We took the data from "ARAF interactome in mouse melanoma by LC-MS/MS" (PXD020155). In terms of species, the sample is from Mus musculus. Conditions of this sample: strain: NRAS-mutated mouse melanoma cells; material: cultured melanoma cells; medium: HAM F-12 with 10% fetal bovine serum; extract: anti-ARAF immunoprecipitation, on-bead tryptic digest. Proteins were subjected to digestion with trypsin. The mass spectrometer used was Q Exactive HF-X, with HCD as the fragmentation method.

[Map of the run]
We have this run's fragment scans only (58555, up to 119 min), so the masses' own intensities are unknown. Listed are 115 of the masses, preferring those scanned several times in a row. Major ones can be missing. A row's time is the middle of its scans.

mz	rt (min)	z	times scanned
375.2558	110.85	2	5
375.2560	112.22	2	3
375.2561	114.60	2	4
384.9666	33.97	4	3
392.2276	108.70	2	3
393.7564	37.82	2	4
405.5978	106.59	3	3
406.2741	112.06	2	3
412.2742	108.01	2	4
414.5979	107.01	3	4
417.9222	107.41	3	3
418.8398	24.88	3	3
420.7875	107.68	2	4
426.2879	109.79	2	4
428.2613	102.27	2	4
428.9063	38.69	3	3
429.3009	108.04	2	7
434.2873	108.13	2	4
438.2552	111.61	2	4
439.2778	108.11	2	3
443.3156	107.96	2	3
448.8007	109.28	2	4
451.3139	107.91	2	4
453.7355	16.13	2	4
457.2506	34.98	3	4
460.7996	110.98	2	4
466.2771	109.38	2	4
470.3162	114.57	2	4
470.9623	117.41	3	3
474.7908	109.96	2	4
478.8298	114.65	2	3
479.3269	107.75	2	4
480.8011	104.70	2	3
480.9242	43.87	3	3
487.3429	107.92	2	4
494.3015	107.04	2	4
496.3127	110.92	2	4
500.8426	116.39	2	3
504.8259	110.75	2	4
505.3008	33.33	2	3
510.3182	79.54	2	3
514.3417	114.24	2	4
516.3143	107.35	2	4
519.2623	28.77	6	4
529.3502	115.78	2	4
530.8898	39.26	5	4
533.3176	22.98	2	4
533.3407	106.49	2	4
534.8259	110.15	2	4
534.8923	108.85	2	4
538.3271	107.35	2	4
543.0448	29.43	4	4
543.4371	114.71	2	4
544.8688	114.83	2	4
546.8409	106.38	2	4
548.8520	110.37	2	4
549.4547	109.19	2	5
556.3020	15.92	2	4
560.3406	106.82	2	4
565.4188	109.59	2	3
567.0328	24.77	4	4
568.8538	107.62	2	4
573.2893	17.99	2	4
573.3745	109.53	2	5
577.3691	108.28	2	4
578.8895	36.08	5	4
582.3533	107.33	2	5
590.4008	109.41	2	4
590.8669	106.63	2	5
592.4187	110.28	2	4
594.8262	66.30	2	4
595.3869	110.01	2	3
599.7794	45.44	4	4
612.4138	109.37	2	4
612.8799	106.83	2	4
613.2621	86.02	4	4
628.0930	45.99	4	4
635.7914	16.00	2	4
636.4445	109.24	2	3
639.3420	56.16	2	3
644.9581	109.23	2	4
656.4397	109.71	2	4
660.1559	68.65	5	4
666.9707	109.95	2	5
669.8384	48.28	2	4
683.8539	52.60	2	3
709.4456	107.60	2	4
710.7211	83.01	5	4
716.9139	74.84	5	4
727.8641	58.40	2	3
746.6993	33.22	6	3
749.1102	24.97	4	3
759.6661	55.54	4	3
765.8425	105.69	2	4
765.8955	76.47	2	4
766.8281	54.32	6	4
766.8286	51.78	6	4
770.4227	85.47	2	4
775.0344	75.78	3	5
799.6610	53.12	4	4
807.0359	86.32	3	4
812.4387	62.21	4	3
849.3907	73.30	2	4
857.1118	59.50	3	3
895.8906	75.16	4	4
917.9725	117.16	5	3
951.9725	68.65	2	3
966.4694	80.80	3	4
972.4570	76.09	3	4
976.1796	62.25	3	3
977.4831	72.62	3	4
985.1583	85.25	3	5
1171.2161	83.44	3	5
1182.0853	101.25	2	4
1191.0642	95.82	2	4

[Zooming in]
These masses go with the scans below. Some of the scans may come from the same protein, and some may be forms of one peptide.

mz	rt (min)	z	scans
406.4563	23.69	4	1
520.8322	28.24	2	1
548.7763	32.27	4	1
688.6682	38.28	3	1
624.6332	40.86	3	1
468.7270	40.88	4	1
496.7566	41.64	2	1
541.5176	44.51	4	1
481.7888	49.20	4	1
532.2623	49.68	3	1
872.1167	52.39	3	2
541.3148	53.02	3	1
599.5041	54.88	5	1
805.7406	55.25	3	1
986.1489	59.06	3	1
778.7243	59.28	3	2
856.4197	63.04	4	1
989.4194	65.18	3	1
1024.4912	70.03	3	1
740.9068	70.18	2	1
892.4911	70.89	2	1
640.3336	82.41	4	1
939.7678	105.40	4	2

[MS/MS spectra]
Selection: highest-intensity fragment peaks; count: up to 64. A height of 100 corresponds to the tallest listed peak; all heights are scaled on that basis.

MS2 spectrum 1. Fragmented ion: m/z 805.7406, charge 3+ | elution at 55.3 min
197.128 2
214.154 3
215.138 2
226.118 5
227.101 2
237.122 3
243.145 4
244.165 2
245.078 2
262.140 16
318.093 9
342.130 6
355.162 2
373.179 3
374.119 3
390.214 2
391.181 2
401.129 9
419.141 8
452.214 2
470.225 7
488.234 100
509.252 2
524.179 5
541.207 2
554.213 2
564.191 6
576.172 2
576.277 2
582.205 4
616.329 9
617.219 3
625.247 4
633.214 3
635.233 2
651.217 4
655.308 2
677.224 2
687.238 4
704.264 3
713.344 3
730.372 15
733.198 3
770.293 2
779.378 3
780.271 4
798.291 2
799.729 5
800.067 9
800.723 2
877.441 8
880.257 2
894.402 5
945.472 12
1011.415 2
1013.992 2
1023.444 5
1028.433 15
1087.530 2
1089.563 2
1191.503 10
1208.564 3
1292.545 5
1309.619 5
Identified fragments: 214.154 a2; 262.140 y4++; 355.162 int PEQ; 509.252 b4-NH3; 576.277 y10++; 655.308 y12++; 779.378 y7; 799.729 prec-H2O+++; 800.067 prec-NH3+++; 894.402 y8; 945.472 y17++; 1013.992 y18++; 1023.444 y9; 1087.530 y19++; 1089.563 b9-NH3; 1208.564 y11; 1309.619 y12
Assignment: QLFHPEQLITGKEDAANNYAR
Posterior probability: 0.99
Protein: Tubulin alpha-1A chain (Tuba1a, P68369) (or a close relative)

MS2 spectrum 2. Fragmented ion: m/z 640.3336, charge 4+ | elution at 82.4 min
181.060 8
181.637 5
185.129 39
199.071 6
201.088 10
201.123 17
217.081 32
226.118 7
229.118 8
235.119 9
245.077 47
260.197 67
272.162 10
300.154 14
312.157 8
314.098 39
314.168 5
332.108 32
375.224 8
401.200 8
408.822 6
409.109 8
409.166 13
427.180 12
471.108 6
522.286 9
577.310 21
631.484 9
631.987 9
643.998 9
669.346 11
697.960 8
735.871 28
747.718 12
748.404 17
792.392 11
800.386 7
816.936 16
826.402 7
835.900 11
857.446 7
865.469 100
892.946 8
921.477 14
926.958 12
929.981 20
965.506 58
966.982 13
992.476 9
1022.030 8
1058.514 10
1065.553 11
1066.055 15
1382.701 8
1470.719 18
Identified fragments: 185.129 b2; 199.071 int ES-H2O; 201.088 int AE; 201.123 int SL; 217.081 int ES; 229.118 int LD; 235.119 int PH; 245.077 int DE; 260.197 y2; 272.162 a3; 300.154 b3; 314.098 int DES-H2O; 314.168 int LAE; 332.108 int DES; 375.224 y3; 401.200 int ESLA; 522.286 y4; 577.310 y14+++; 643.998 y16+++; 669.346 y5; 748.404 y12++; 816.936 y13++; 865.469 y14++; 921.477 y15-NH3++; 929.981 y15++; 965.506 y16++; 1022.030 y17++; 1065.553 y18++; 1066.055 y18++ 13C; 1382.701 y11
Assignment: ALDESLAEPHLEDRTLVFFDLK
Posterior probability: 0.99
Protein: Protein PML (Pml, Q60953)

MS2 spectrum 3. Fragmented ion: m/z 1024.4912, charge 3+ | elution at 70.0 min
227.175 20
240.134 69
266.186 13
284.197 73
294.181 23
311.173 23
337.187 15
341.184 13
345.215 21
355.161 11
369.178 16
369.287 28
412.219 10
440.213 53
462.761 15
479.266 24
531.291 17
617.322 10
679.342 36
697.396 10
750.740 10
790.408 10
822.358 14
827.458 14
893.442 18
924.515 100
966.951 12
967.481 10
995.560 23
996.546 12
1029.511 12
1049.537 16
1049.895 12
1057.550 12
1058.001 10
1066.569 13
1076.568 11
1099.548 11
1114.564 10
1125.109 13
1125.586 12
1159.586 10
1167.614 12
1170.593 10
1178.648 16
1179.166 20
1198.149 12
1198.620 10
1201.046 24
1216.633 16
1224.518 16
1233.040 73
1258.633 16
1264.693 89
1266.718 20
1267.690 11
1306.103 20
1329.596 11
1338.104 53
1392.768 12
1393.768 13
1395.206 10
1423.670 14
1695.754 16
Identified fragments: 227.175 b2; 266.186 b3-H2O; 284.197 b3; 345.215 y3; 355.161 int PEQ; 1224.518 y22-NH3++; 1233.040 y22++; 1306.103 y24-CH4SO++; 1329.596 y24-NH3++; 1338.104 y24++; 1423.670 y12; 1695.754 y15
Assignment: LLGLPLPEQGDQDGSQEEEM[+15.9949]SSLEKPTK
Posterior probability: 0.90
Protein: Nucleolar protein 12 (Nol12, Q8BG17)

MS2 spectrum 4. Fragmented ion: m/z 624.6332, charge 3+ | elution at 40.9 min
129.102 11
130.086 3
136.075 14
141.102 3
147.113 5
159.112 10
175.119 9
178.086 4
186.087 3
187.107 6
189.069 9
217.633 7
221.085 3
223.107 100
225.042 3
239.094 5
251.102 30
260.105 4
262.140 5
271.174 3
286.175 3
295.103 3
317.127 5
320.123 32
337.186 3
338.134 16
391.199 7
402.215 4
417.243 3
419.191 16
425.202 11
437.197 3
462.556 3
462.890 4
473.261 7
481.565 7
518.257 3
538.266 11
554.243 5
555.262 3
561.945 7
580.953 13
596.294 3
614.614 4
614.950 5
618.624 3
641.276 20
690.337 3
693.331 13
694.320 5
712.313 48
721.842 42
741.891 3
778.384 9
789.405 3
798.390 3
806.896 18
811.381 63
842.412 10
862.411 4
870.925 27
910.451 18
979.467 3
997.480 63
Identified fragments: 175.119 y1; 186.087 int GAG; 189.069 b2; 260.105 b3; 317.127 b4; 417.243 y3; 473.261 y8++; 538.266 y15+++; 561.945 y16+++; 580.953 y17+++; 596.294 y10++; 618.624 prec-H2O+++; 690.337 y6; 693.331 y12++; 721.842 y13++; 778.384 y14++; 789.405 y7; 798.390 y15-NH3++; 806.896 y15++; 842.412 y16++; 862.411 y17-NH3++; 870.925 y17++
Assignment: MGAGLGHGMDRVGSEIER
Posterior probability: 0.99
Protein: Heterogeneous nuclear ribonucleoprotein M (Hnrnpm, Q9D0E1)
Probable co-eluting peptide: SYSVVASEYDK, 2+, precursor 624.29. Ions: 147.113 y1; 251.102 b2; 262.140 y2; 338.134 b3; 425.202 y3; 554.243 y4; 641.276 y5; 712.313 y6; 811.381 y7; 910.451 y8; 997.480 y9

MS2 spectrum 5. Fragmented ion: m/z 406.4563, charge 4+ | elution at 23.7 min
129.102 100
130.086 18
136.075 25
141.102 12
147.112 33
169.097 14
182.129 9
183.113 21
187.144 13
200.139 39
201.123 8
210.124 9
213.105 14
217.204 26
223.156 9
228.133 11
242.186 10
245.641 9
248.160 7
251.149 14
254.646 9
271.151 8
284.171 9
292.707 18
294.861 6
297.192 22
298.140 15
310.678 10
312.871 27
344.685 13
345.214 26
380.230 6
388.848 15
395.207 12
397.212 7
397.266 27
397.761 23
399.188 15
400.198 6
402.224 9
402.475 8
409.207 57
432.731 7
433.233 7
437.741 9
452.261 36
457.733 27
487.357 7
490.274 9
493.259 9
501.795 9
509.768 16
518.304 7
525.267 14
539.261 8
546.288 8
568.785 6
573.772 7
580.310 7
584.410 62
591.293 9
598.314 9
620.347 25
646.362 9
Identified fragments: 129.102 y1-H2O; 130.086 y1-NH3; 136.075 Y immonium; 147.112 y1; 248.160 y2; 271.151 b3; 344.685 b6++; 345.214 y3; 400.198 b7-H2O++; 409.207 b7++; 457.733 b8++; 539.261 b9++; 546.288 y5; 573.772 b10-H2O++
Assignment: RGGNRFEPYSNPTK
Posterior probability: 0.99
Protein: Heterogeneous nuclear ribonucleoprotein M (Hnrnpm, Q9D0E1)

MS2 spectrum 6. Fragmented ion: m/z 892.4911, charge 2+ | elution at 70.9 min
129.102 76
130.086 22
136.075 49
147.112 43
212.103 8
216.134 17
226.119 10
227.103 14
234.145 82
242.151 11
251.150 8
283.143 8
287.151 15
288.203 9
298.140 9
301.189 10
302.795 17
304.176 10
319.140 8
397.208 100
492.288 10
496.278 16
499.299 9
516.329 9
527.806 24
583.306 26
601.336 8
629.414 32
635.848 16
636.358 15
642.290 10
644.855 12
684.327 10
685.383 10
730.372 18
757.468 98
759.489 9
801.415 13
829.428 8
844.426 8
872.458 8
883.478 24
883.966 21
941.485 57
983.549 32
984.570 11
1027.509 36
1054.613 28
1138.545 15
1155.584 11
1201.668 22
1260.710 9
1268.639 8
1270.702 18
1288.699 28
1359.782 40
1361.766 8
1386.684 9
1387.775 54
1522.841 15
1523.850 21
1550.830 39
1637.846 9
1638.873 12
Identified fragments: 129.102 y1-H2O; 130.086 y1-NH3; 136.075 Y immonium; 147.112 y1; 216.134 y2-H2O; 226.119 int QP; 227.103 int PE; 234.145 y2; 242.151 int IQ; 287.151 b2-NH3; 298.140 int PEA; 304.176 b2; 397.208 y3; 492.288 b8++; 496.278 y4; 499.299 b4-NH3; 516.329 b4; 527.806 b9++; 583.306 y5; 601.336 b10++; 629.414 b5; 635.848 b11-H2O++; 644.855 b11++; 685.383 b12-H2O++; 730.372 y6; 757.468 b6; 801.415 y7; 883.478 prec-H2O++; 883.966 prec-NH3++; 983.549 b8; 1027.509 y9; 1054.613 b9; 1138.545 y10-NH3; 1155.584 y10; 1201.668 b10; 1260.710 a11; 1268.639 y11; 1270.702 b11-H2O; 1288.699 b11; 1359.782 a12; 1387.775 b12; 1522.841 a13; 1523.850 a13 13C; 1550.830 b13; 1637.846 b14
Assignment: FRVLIQPEAFSVYSK
Posterior probability: 0.99
Protein: Protein PML (Pml, Q60953)

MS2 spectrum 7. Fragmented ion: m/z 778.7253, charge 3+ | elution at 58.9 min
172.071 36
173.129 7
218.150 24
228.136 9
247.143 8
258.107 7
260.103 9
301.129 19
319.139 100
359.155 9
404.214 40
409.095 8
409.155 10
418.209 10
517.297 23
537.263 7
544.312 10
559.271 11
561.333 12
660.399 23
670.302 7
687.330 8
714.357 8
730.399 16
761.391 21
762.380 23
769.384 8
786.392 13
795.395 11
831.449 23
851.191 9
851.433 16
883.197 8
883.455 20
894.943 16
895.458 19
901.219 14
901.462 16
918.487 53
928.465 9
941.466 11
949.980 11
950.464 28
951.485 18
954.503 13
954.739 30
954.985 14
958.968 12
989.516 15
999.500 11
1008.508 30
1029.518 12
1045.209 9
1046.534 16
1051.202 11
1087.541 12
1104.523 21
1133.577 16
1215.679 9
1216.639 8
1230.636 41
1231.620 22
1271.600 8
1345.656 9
Identified fragments: 172.071 b2; 218.150 y2; 228.136 int VQ; 247.143 int FV; 258.107 int GEA; 301.129 b3-H2O; 319.139 b3; 359.155 int KDD; 404.214 y4; 418.209 b4; 517.297 y5; 730.399 y7; 786.392 y15-NH3++; 831.449 y8; 851.433 y16++; 894.943 y17++; 901.462 y9-NH3; 918.487 y9; 949.980 y18-H2O++; 950.464 y18-NH3++; 958.968 y18++; 989.516 b9; 999.500 y19-H2O++; 1008.508 y19++; 1029.518 y10-NH3; 1046.534 y10; 1104.523 b10; 1133.577 y11; 1230.636 y12; 1271.600 b12-NH3; 1345.656 y13
Assignment: NGFVQSLKDDPSQSTNVLGEAK
Posterior probability: 0.75

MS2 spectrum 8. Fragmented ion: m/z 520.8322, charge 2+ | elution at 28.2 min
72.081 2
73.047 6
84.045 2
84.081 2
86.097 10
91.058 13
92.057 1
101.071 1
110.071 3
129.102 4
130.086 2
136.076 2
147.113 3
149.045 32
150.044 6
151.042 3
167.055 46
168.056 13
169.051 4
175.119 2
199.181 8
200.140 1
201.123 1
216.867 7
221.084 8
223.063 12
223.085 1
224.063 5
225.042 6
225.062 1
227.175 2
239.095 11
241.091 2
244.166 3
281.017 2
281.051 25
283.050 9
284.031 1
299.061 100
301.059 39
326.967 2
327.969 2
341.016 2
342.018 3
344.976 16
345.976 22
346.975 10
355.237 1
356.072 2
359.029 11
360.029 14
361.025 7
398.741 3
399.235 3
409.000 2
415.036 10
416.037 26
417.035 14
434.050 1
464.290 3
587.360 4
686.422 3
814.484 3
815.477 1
Identified fragments: 72.081 V immonium; 84.045 Q-NH3 immonium; 84.081 K-NH3 immonium; 86.097 L/I immonium; 101.071 Q immonium; 129.102 y1-H2O; 130.086 y1-NH3; 147.113 y1; 199.181 a2; 227.175 b2; 355.237 b3; 399.235 y7-NH3++; 464.290 y8++; 587.360 y5; 686.422 y6; 814.484 y7
Assignment: IIQVGNRIK
Posterior probability: 0.90
Protein: General transcription factor II-I (Gtf2i, Q9ESZ8)

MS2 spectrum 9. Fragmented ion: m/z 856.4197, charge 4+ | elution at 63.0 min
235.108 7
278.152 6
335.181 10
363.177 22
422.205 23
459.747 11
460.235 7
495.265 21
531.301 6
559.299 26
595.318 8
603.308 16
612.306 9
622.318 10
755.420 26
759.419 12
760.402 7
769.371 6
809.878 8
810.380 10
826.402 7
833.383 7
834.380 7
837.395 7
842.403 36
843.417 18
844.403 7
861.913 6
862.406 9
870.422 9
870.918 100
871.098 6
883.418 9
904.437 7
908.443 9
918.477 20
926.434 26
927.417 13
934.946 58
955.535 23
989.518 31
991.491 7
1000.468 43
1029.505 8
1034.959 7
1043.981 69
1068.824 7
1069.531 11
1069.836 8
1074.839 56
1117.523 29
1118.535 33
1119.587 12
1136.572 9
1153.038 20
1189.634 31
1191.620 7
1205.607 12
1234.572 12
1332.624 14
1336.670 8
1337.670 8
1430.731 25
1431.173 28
Identified fragments: 235.108 int YA; 278.152 y2; 363.177 int PGAH; 422.205 y4; 559.299 int PGAHPV; 595.318 b12++; 622.318 y6; 759.419 b8; 833.383 y15-H2O++; 842.403 y15++; 861.913 b17-NH3++; 862.406 y16-NH3++; 870.422 b17++; 870.918 y16++; 908.443 y9; 926.434 y17-NH3++; 934.946 y17++; 955.535 b10; 1000.468 y18++; 1034.959 y19-H2O++; 1043.981 y19++; 1074.839 y30+++; 1117.523 y20++; 1153.038 y21++; 1189.634 b12; 1234.572 y22++; 1332.624 y24++
Assignment: TVPGAHPVPVYAFSMQGPTYREEASQTVGSMK
Posterior probability: 0.90
Protein: Protein PML (Pml, Q60953)

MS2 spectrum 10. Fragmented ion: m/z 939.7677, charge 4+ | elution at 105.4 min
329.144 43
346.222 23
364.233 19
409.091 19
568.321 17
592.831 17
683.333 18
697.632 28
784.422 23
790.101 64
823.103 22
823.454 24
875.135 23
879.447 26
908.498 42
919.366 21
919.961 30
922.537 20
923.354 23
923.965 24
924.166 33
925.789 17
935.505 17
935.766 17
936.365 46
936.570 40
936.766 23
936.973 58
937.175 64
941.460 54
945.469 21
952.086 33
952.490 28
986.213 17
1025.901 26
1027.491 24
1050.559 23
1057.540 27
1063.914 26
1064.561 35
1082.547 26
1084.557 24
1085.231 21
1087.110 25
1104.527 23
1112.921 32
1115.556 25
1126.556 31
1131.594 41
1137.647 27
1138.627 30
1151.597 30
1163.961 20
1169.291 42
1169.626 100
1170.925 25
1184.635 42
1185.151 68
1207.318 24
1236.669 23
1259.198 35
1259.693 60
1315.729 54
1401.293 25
Identified fragments: 346.222 b3-H2O; 364.233 b3; 568.321 b5; 683.333 b6; 935.505 prec-NH3++++; 1027.491 b10; 1126.556 b11; 1131.594 y30+++; 1137.647 y19++; 1169.291 y31+++; 1169.626 y31+++ 13C; 1259.198 y21++; 1259.693 y21++ 13C; 1315.729 y22++
Assignment: HILGFDTGDAVLNEAAQILRLLHIEELRELQTK
Posterior probability: 0.60
Protein: RNA transcription, translation and transport factor protein (RTRAF, Q9CQE8), if the peptide is right

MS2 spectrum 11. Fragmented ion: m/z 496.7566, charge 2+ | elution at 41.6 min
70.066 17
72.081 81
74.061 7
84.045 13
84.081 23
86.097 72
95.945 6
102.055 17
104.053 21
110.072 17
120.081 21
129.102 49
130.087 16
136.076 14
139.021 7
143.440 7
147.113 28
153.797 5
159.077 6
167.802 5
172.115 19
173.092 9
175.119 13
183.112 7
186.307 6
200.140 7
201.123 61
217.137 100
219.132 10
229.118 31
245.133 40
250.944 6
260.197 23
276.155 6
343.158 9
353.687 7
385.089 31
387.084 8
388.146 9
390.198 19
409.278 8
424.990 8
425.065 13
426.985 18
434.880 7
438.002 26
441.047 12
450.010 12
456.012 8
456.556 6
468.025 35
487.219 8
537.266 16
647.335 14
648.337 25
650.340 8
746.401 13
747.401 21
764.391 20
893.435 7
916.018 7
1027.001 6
Identified fragments: 72.081 V immonium; 84.045 E-H2O immonium; 84.081 K-NH3 immonium; 86.097 L/I immonium; 102.055 E immonium; 120.081 F immonium; 129.102 y1-H2O; 130.087 y1-NH3; 147.113 y1; 201.123 a2; 229.118 b2; 276.155 y2; 343.158 b3; 390.198 y3; 537.266 y4; 764.391 y6; 893.435 y7
Assignment: VENLFNEK
Posterior probability: 0.99
Protein: General transcription factor II-I (Gtf2i, Q9ESZ8)

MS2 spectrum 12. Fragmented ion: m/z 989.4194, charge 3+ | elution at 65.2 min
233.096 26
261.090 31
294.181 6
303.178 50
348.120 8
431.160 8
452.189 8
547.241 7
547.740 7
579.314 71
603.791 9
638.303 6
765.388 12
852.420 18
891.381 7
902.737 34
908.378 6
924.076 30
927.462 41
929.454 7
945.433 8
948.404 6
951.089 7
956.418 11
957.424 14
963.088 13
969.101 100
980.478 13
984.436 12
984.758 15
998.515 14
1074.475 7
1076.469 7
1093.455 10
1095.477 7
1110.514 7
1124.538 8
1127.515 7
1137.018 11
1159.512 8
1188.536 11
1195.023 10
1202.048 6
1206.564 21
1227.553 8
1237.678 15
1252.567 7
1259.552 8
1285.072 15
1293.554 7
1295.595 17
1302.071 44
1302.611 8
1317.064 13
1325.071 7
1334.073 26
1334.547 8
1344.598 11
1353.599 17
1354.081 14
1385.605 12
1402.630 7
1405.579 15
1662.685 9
Identified fragments: 233.096 a2; 261.090 b2; 294.181 y2; 348.120 b3; 431.160 b4-H2O; 579.314 y5; 603.791 y10++; 638.303 y11-H3PO4++; 765.388 y6; 852.420 y7; 980.478 y8; 1195.023 y20++; 1206.564 y10; 1259.552 y21++; 1334.547 b11; 1353.599 y23++; 1405.579 b12; 1662.685 b15-H3PO4
Assignment: MESTEENEDRLATSS[+79.9663]PEQSWPSTFK
Posterior probability: 0.90
Other contenders: MESTEENEDRLATS[+79.9663]SPEQSWPSTFK - 0.10
Protein: Protein PML (Pml, Q60953)

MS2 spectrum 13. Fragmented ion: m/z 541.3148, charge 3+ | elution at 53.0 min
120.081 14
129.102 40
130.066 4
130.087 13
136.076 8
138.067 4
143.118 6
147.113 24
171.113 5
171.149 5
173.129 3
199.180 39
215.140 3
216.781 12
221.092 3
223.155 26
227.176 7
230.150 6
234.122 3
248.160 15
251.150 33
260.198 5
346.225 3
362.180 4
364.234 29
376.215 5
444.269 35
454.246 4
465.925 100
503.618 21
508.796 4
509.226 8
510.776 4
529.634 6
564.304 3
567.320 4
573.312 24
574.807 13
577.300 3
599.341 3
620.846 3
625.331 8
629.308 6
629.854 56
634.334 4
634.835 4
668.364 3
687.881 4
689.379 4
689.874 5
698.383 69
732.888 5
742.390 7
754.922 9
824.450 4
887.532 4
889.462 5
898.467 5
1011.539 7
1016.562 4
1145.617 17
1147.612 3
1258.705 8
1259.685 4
Identified fragments: 129.102 y1-H2O; 130.087 y1-NH3; 147.113 y1; 199.180 a2; 223.155 int LH-CO; 227.176 b2; 230.150 y2-H2O; 248.160 y2; 251.150 int LH; 346.225 b3-H2O; 364.234 b3; 376.215 y3; 444.269 y7++; 465.925 y11+++; 503.618 y12+++; 508.796 y8++; 564.304 y9-H2O++; 567.320 b9++; 573.312 y9++; 620.846 y10-H2O++; 629.854 y10++; 689.379 y11-H2O++; 689.874 y11-NH3++; 698.383 y11++; 754.922 y12++; 887.532 y7; 1145.617 y9; 1258.705 y10
Assignment: LLHIEELRELQTK
Posterior probability: 0.99
Protein: RNA transcription, translation and transport factor protein (RTRAF, Q9CQE8)

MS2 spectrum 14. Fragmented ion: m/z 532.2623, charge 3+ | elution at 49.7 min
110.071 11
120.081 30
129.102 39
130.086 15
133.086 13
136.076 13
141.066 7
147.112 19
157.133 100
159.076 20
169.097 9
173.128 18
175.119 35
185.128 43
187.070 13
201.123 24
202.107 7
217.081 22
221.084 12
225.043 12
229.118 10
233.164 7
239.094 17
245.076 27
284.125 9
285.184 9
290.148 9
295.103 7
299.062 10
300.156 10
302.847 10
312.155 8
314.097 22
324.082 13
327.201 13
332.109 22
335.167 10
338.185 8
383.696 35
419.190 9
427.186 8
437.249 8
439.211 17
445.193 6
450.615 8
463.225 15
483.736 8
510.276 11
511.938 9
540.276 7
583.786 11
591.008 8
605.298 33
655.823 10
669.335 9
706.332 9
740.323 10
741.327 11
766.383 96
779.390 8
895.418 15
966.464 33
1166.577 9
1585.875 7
Against scan 2, the neutral mass is about 963.54 Da lighter. Recurring here: that scan's b2 and b3. Shifted by that mass, divided by the ion's charge: scan 2's y13++ to 335.167 (y5++ here), y14++ to 383.696 (y6++ here), y16++ to 483.736 (y8++ here), y18++ to 583.786 (y10++ here).
Identified fragments: 110.071 H immonium; 157.133 a2; 173.128 int SL-CO; 175.119 y1; 185.128 b2; 201.123 int SL; 217.081 int ES; 229.118 int LD; 245.076 int DE; 290.148 y2; 300.156 b3; 314.097 int DES-H2O; 332.109 int DES; 335.167 y5++; 383.696 y6++; 419.190 y3; 439.211 y7-H2O++; 445.193 int LDES; 483.736 y8++; 540.276 y9++; 583.786 y10++; 669.335 y5; 766.383 y6; 895.418 y7; 966.464 y8; 1166.577 y10
Assignment: ALDESLAEPHLEDR
Posterior probability: 0.99
Protein: Protein PML (Pml, Q60953)

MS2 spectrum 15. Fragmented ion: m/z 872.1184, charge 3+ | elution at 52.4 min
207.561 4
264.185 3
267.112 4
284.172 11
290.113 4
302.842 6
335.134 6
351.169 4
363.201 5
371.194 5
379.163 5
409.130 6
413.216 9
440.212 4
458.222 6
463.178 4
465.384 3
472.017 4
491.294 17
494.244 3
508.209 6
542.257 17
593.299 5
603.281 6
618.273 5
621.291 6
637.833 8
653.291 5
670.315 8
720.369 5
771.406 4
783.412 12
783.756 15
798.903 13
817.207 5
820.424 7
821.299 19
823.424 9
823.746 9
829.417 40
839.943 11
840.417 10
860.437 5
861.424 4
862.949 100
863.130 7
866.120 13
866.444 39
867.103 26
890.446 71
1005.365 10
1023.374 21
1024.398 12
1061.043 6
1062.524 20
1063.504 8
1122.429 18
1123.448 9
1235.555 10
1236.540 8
Identified fragments: 267.112 b2; 491.294 y4; 494.244 b4; 637.833 b11++; 783.412 y21+++; 862.949 y15++; 866.120 prec-H2O+++; 866.444 prec-NH3+++; 890.446 b8; 1061.043 y19++; 1062.524 b19++
Assignment: HEARPLADLRDNSVSSFLDSTRK
Posterior probability: 0.60
Protein: Protein PML (Pml, Q60953), if the peptide is right

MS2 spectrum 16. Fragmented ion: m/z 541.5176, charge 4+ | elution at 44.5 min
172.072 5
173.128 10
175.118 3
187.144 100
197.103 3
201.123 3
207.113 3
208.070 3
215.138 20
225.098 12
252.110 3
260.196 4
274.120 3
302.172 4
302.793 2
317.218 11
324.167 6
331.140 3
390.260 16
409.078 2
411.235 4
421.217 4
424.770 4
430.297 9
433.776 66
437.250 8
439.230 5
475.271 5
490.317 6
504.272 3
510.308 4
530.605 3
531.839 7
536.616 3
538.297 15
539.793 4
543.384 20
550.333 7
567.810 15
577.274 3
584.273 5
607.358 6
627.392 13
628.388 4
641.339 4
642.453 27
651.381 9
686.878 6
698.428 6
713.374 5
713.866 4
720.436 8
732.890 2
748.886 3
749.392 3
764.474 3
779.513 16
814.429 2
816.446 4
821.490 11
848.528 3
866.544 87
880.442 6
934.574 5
Identified fragments: 172.072 b2; 475.271 y10++; 567.810 y13++; 627.392 y6; 641.339 y14++; 698.428 y7; 713.374 y16++; 748.886 y17++; 749.392 y17++ 13C
Assignment: GNFGGSFAGSFGGAGGHAPGVARK
Posterior probability: 0.90
Protein: Heterogeneous nuclear ribonucleoprotein M (Hnrnpm, Q9D0E1)

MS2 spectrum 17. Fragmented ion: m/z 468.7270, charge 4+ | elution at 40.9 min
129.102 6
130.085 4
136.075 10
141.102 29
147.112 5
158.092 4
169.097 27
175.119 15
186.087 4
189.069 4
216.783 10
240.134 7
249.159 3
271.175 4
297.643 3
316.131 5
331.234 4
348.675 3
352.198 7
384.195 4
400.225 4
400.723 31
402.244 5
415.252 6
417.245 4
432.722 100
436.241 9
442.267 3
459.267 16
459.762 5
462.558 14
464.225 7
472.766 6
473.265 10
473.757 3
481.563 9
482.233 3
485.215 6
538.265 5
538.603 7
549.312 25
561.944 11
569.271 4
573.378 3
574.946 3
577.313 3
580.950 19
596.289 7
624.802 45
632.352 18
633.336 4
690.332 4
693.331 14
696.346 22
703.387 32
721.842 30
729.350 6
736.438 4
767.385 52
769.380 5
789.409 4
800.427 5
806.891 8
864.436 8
The same neutral mass as scan 4, at another charge and at about the same time. Shared peaks include that scan's y7, y10++, y12++, y13++, y15++, y15+++, y16+++ and y17+++.
Identified fragments: 158.092 y1-NH3; 175.119 y1; 186.087 int GAG; 189.069 b2; 417.245 y3; 462.558 y12+++; 464.225 prec-H2O++++; 481.563 y13+++; 538.265 y15+++; 538.603 y15+++ 13C; 561.944 y16+++; 580.950 y17+++; 596.289 y10++; 624.802 y11++; 690.332 y6; 693.331 y12++; 721.842 y13++; 769.380 y14-H2O++; 789.409 y7; 806.891 y15++
Assignment: MGAGLGHGMDRVGSEIER
Posterior probability: 0.99
Protein: Heterogeneous nuclear ribonucleoprotein M (Hnrnpm, Q9D0E1)
Probable co-eluting peptide: APAM[+15.9949]FNIR, 2+, precursor 468.24. Ions: 169.097 b2; 240.134 b3; 402.244 y3; 549.312 y4; 696.346 y5; 767.385 y6; 864.436 y7

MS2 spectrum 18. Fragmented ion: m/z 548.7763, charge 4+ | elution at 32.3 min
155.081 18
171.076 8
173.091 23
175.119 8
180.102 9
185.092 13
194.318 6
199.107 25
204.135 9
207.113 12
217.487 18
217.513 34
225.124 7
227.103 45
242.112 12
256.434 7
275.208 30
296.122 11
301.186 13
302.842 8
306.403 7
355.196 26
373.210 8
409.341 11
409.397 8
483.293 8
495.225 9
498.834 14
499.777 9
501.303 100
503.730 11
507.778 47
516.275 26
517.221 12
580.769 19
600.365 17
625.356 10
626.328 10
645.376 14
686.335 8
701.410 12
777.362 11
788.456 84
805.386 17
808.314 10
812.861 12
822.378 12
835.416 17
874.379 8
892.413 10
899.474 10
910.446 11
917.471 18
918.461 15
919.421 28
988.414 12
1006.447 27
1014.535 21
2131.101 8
Identified fragments: 155.081 b2-H2O; 173.091 b2; 185.092 int SP; 199.107 int PE-CO; 227.103 int PE; 242.112 b3-H2O; 275.208 y2; 355.196 int PEK; 483.293 y4-H2O; 501.303 y4; 507.778 y9++; 580.769 b12-H2O++; 600.365 y5; 701.410 y6; 788.456 y7; 899.474 y8-H2O; 918.461 y17++; 1014.535 y9
Assignment: ATSPPHLDGTSNPESTVPEKK
Posterior probability: 0.90
Protein: Protein PML (Pml, Q60953)

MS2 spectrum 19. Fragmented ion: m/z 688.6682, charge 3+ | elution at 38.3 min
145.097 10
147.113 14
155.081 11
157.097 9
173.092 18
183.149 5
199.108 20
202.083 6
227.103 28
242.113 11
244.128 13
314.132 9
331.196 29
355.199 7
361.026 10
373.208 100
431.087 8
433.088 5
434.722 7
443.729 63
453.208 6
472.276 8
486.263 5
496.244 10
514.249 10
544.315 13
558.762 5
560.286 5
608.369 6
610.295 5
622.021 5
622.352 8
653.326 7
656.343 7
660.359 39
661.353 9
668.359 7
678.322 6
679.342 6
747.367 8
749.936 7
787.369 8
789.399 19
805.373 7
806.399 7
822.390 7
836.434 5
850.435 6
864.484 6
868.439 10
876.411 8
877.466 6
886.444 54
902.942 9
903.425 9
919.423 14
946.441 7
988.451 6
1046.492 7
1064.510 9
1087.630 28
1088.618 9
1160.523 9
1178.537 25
Against scan 18, the neutral mass is about 128.09 Da lighter. Shared peaks include that scan's b2. Moved by the same mass: that scan's y2 to 147.113 (y1 here), y4 to 373.208 (y3 here), y5 to 472.276 (y4 here), y7 to 660.359 (y6 here), y9 to 886.444 (y8 here).
Identified fragments: 145.097 a2; 147.113 y1; 155.081 b2-H2O; 173.092 b2; 199.108 int PE-CO; 202.083 int SN; 227.103 int PE; 242.113 b3-H2O; 314.132 int PES; 355.199 y3-H2O; 373.208 y3; 434.722 y8-H2O++; 443.729 y8++; 472.276 y4; 514.249 int PESTV; 560.286 int PPHLD; 660.359 y6; 789.399 y7; 868.439 y8-H2O; 876.411 b9; 886.444 y8; 902.942 y17++; 946.441 y18++; 988.451 y19-NH3++; 1046.492 b11-H2O; 1064.510 b11; 1160.523 b12-H2O; 1178.537 b12
Assignment: ATSPPHLDGTSNPESTVPEK
Posterior probability: 0.99
Protein: Protein PML (Pml, Q60953)

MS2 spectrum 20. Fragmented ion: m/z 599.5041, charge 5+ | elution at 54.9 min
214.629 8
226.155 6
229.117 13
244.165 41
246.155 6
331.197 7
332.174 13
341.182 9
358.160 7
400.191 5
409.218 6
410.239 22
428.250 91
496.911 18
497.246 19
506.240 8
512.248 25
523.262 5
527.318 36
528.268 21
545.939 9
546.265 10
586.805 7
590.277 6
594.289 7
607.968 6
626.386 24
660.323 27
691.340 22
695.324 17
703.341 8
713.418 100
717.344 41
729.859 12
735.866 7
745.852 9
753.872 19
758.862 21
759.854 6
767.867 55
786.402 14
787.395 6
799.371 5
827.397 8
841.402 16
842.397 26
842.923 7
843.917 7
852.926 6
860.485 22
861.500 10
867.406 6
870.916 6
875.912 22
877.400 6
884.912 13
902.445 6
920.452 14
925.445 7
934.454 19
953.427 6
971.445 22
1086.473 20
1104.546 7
Identified fragments: 246.155 y2; 409.218 y3; 506.240 y4-NH3; 523.262 y4; 703.341 y13-NH3++; 729.859 b12++; 786.402 b13++; 1104.546 b9
Assignment: TGTYRQLFHPEQLITGKEDAANNYAR
Posterior probability: 0.60
Protein: Tubulin alpha-1A chain (Tuba1a, P68369) (or a close relative), if the peptide is right
Probable co-eluting peptide: LDEFTNDFAK, 2+, precursor 600.28. Ions: 229.117 b2; 358.160 b3; 594.289 y5; 842.397 y7; 971.445 y8; 1086.473 y9

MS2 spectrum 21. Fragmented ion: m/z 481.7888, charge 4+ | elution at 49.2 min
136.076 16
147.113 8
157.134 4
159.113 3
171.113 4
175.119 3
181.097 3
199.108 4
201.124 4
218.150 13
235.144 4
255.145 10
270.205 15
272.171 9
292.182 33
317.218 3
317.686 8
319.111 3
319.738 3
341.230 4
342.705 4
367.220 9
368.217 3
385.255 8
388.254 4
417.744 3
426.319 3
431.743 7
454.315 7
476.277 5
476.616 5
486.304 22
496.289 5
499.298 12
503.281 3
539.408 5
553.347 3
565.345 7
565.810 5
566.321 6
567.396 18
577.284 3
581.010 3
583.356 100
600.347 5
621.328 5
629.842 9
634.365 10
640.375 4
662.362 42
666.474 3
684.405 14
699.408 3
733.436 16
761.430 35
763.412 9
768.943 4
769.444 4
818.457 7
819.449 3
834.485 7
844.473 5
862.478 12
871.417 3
Identified fragments: 147.113 y1; 157.134 a2; 159.113 y3++; 201.124 y2-NH3; 218.150 y2; 317.218 y3; 341.230 b3; 388.254 y4; 426.319 a4; 454.315 b4; 503.281 y5; 565.810 y10++; 567.396 b5; 621.328 y11-NH3++; 629.842 y11++; 666.474 b6; 768.943 b13++; 769.444 b13++ 13C
Assignment: AIRILVQERLTQDAVAK
Posterior probability: 0.99
Protein: RNA transcription, translation and transport factor protein (RTRAF, Q9CQE8)
Probable co-eluting peptide: GTRLAYVTPTIPR, 3+, precursor 482.28. Ions: 175.119 y1; 272.171 y2; 385.255 y3; 486.304 y4; 499.298 b5; 583.356 y5; 662.362 b6; 684.405 y6; 761.430 b7; 862.478 b8

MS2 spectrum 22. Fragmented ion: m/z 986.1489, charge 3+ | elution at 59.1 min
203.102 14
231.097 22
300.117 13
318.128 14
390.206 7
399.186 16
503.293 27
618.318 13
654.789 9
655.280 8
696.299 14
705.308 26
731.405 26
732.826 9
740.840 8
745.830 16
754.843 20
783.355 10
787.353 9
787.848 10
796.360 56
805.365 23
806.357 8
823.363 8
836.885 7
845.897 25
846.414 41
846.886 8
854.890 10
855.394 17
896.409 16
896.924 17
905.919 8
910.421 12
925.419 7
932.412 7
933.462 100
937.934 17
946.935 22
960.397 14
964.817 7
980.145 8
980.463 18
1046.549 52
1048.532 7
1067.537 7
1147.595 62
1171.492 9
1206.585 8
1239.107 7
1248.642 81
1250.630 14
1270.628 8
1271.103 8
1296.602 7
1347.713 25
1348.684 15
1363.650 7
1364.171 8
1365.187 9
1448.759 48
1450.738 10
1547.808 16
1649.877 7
Identified fragments: 203.102 a2; 231.097 b2; 300.117 b3-H2O; 318.128 b3; 390.206 y4; 399.186 b4-H2O; 503.293 y5; 618.318 y6; 654.789 b11++; 696.299 b12-H2O++; 705.308 b12++; 731.405 y7; 745.830 b13-H2O++; 754.843 b13++; 796.360 b14-H2O++; 805.365 b14++; 845.897 b15-H2O++; 854.890 b15++; 855.394 b15++ 13C; 896.409 b16-H2O++; 896.924 b16-NH3++; 932.412 a8; 933.462 y9; 946.935 b17-H2O++; 960.397 b8; 980.145 prec-H2O+++; 980.463 prec-NH3+++; 1046.549 y10; 1067.537 y20++; 1147.595 y11; 1171.492 b10; 1206.585 y22++; 1248.642 y12; 1270.628 y23++; 1347.713 y13; 1363.650 y25++; 1448.759 y14; 1547.808 y15
Assignment: TESVQYDHPNHTVTVTTISDLDLSGAR
Posterior probability: 0.99
Protein: Nucleolar protein 12 (Nol12, Q8BG17)

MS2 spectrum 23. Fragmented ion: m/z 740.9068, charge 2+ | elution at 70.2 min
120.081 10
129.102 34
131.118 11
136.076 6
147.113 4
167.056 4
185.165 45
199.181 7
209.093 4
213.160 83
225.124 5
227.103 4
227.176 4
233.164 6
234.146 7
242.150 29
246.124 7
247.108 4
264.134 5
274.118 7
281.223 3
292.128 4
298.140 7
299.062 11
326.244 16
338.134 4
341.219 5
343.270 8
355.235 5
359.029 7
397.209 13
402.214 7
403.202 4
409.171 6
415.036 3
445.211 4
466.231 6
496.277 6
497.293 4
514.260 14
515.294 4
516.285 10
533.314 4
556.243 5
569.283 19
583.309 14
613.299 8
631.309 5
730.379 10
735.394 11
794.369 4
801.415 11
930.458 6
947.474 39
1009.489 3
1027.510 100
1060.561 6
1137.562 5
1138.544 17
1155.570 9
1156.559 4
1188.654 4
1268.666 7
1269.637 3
Relative to scan 6, the neutral mass is about 303.17 Da lighter. Recurring here: scan 6's y2, y3, y4, y5, y6, y7, y9 and y10. Shifted by that mass: that scan's b4 to 213.160 (b2 here), b5 to 326.244 (b3 here).
Identified fragments: 120.081 F immonium; 129.102 y1-H2O; 136.076 Y immonium; 147.113 y1; 185.165 a2; 199.181 int LI-CO; 209.093 int PE-H2O; 213.160 b2; 227.103 int PE; 227.176 int LI; 234.146 y2; 242.150 int IQ; 298.140 int PEA; 326.244 b3; 355.235 int LIQ; 397.209 y3; 445.211 int PEAF; 496.277 y4; 514.260 y9++; 569.283 y10-H2O++; 583.309 y5; 631.309 int PEAFSV; 730.379 y6; 801.415 y7; 930.458 y8; 1027.510 y9; 1137.562 y10-H2O; 1138.544 y10-NH3; 1155.570 y10
Assignment: VLIQPEAFSVYSK
Posterior probability: 0.99
Protein: Protein PML (Pml, Q60953)

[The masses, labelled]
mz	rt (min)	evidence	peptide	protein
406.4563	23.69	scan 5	RGGNRFEPYSNPTK	Hnrnpm
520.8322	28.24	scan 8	IIQVGNRIK	Gtf2i
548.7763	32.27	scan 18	ATSPPHLDGTSNPESTVPEKK	Pml
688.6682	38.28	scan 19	ATSPPHLDGTSNPESTVPEK	Pml
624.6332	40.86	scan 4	MGAGLGHGMDRVGSEIER	Hnrnpm
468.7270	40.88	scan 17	MGAGLGHGMDRVGSEIER	Hnrnpm
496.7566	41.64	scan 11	VENLFNEK	Gtf2i
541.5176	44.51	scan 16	GNFGGSFAGSFGGAGGHAPGVARK	Hnrnpm
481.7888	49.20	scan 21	AIRILVQERLTQDAVAK	RTRAF
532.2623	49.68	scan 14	ALDESLAEPHLEDR	Pml
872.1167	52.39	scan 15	HEARPLADLRDNSVSSFLDSTRK (uncertain)	Pml, if the peptide is right
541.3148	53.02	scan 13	LLHIEELRELQTK	RTRAF
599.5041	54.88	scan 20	TGTYRQLFHPEQLITGKEDAANNYAR (uncertain)	Tuba1a (or a close relative), if the peptide is right
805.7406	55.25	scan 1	QLFHPEQLITGKEDAANNYAR	Tuba1a (or a close relative)
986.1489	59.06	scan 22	TESVQYDHPNHTVTVTTISDLDLSGAR	Nol12
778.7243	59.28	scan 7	NGFVQSLKDDPSQSTNVLGEAK (uncertain)	-
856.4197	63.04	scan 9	TVPGAHPVPVYAFSMQGPTYREEASQTVGSMK	Pml
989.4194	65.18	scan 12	MESTEENEDRLATSS[+79.9663]PEQSWPSTFK (site uncertain)	Pml
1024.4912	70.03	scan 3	LLGLPLPEQGDQDGSQEEEM[+15.9949]SSLEKPTK	Nol12
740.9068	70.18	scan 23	VLIQPEAFSVYSK	Pml
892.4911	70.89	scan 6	FRVLIQPEAFSVYSK	Pml
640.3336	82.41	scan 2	ALDESLAEPHLEDRTLVFFDLK	Pml
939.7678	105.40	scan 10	HILGFDTGDAVLNEAAQILRLLHIEELRELQTK (uncertain)	RTRAF, if the peptide is right

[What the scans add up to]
- Scans 2, 6, 9, 12, 14, 18, 19 and 23: 8 peptides of Protein PML (Pml, Q60953). These scans cover residues 455-486, 501-546, 605-626 and 646-660 of its 885 residues. Scan 15 may belong here too.
- Scans 3 and 22: 2 peptides of Nucleolar protein 12 (Nol12, Q8BG17). These scans cover residues 94-148 of its 217 residues.
- Scans 4, 5, 16 and 17: 3 peptides of Heterogeneous nuclear ribonucleoprotein M (Hnrnpm, Q9D0E1). These scans cover residues 55-68, 418-435 and 627-650 of its 729 residues.
- Scans 8 and 11: 2 peptides of General transcription factor II-I (Gtf2i, Q9ESZ8). These scans cover residues 527-535 and 737-744 of its 998 residues.
- Scans 13 and 21: 2 peptides of RNA transcription, translation and transport factor protein (RTRAF, Q9CQE8). These scans cover residues 155-171 and 206-218 of its 244 residues. Scan 10 may belong here too.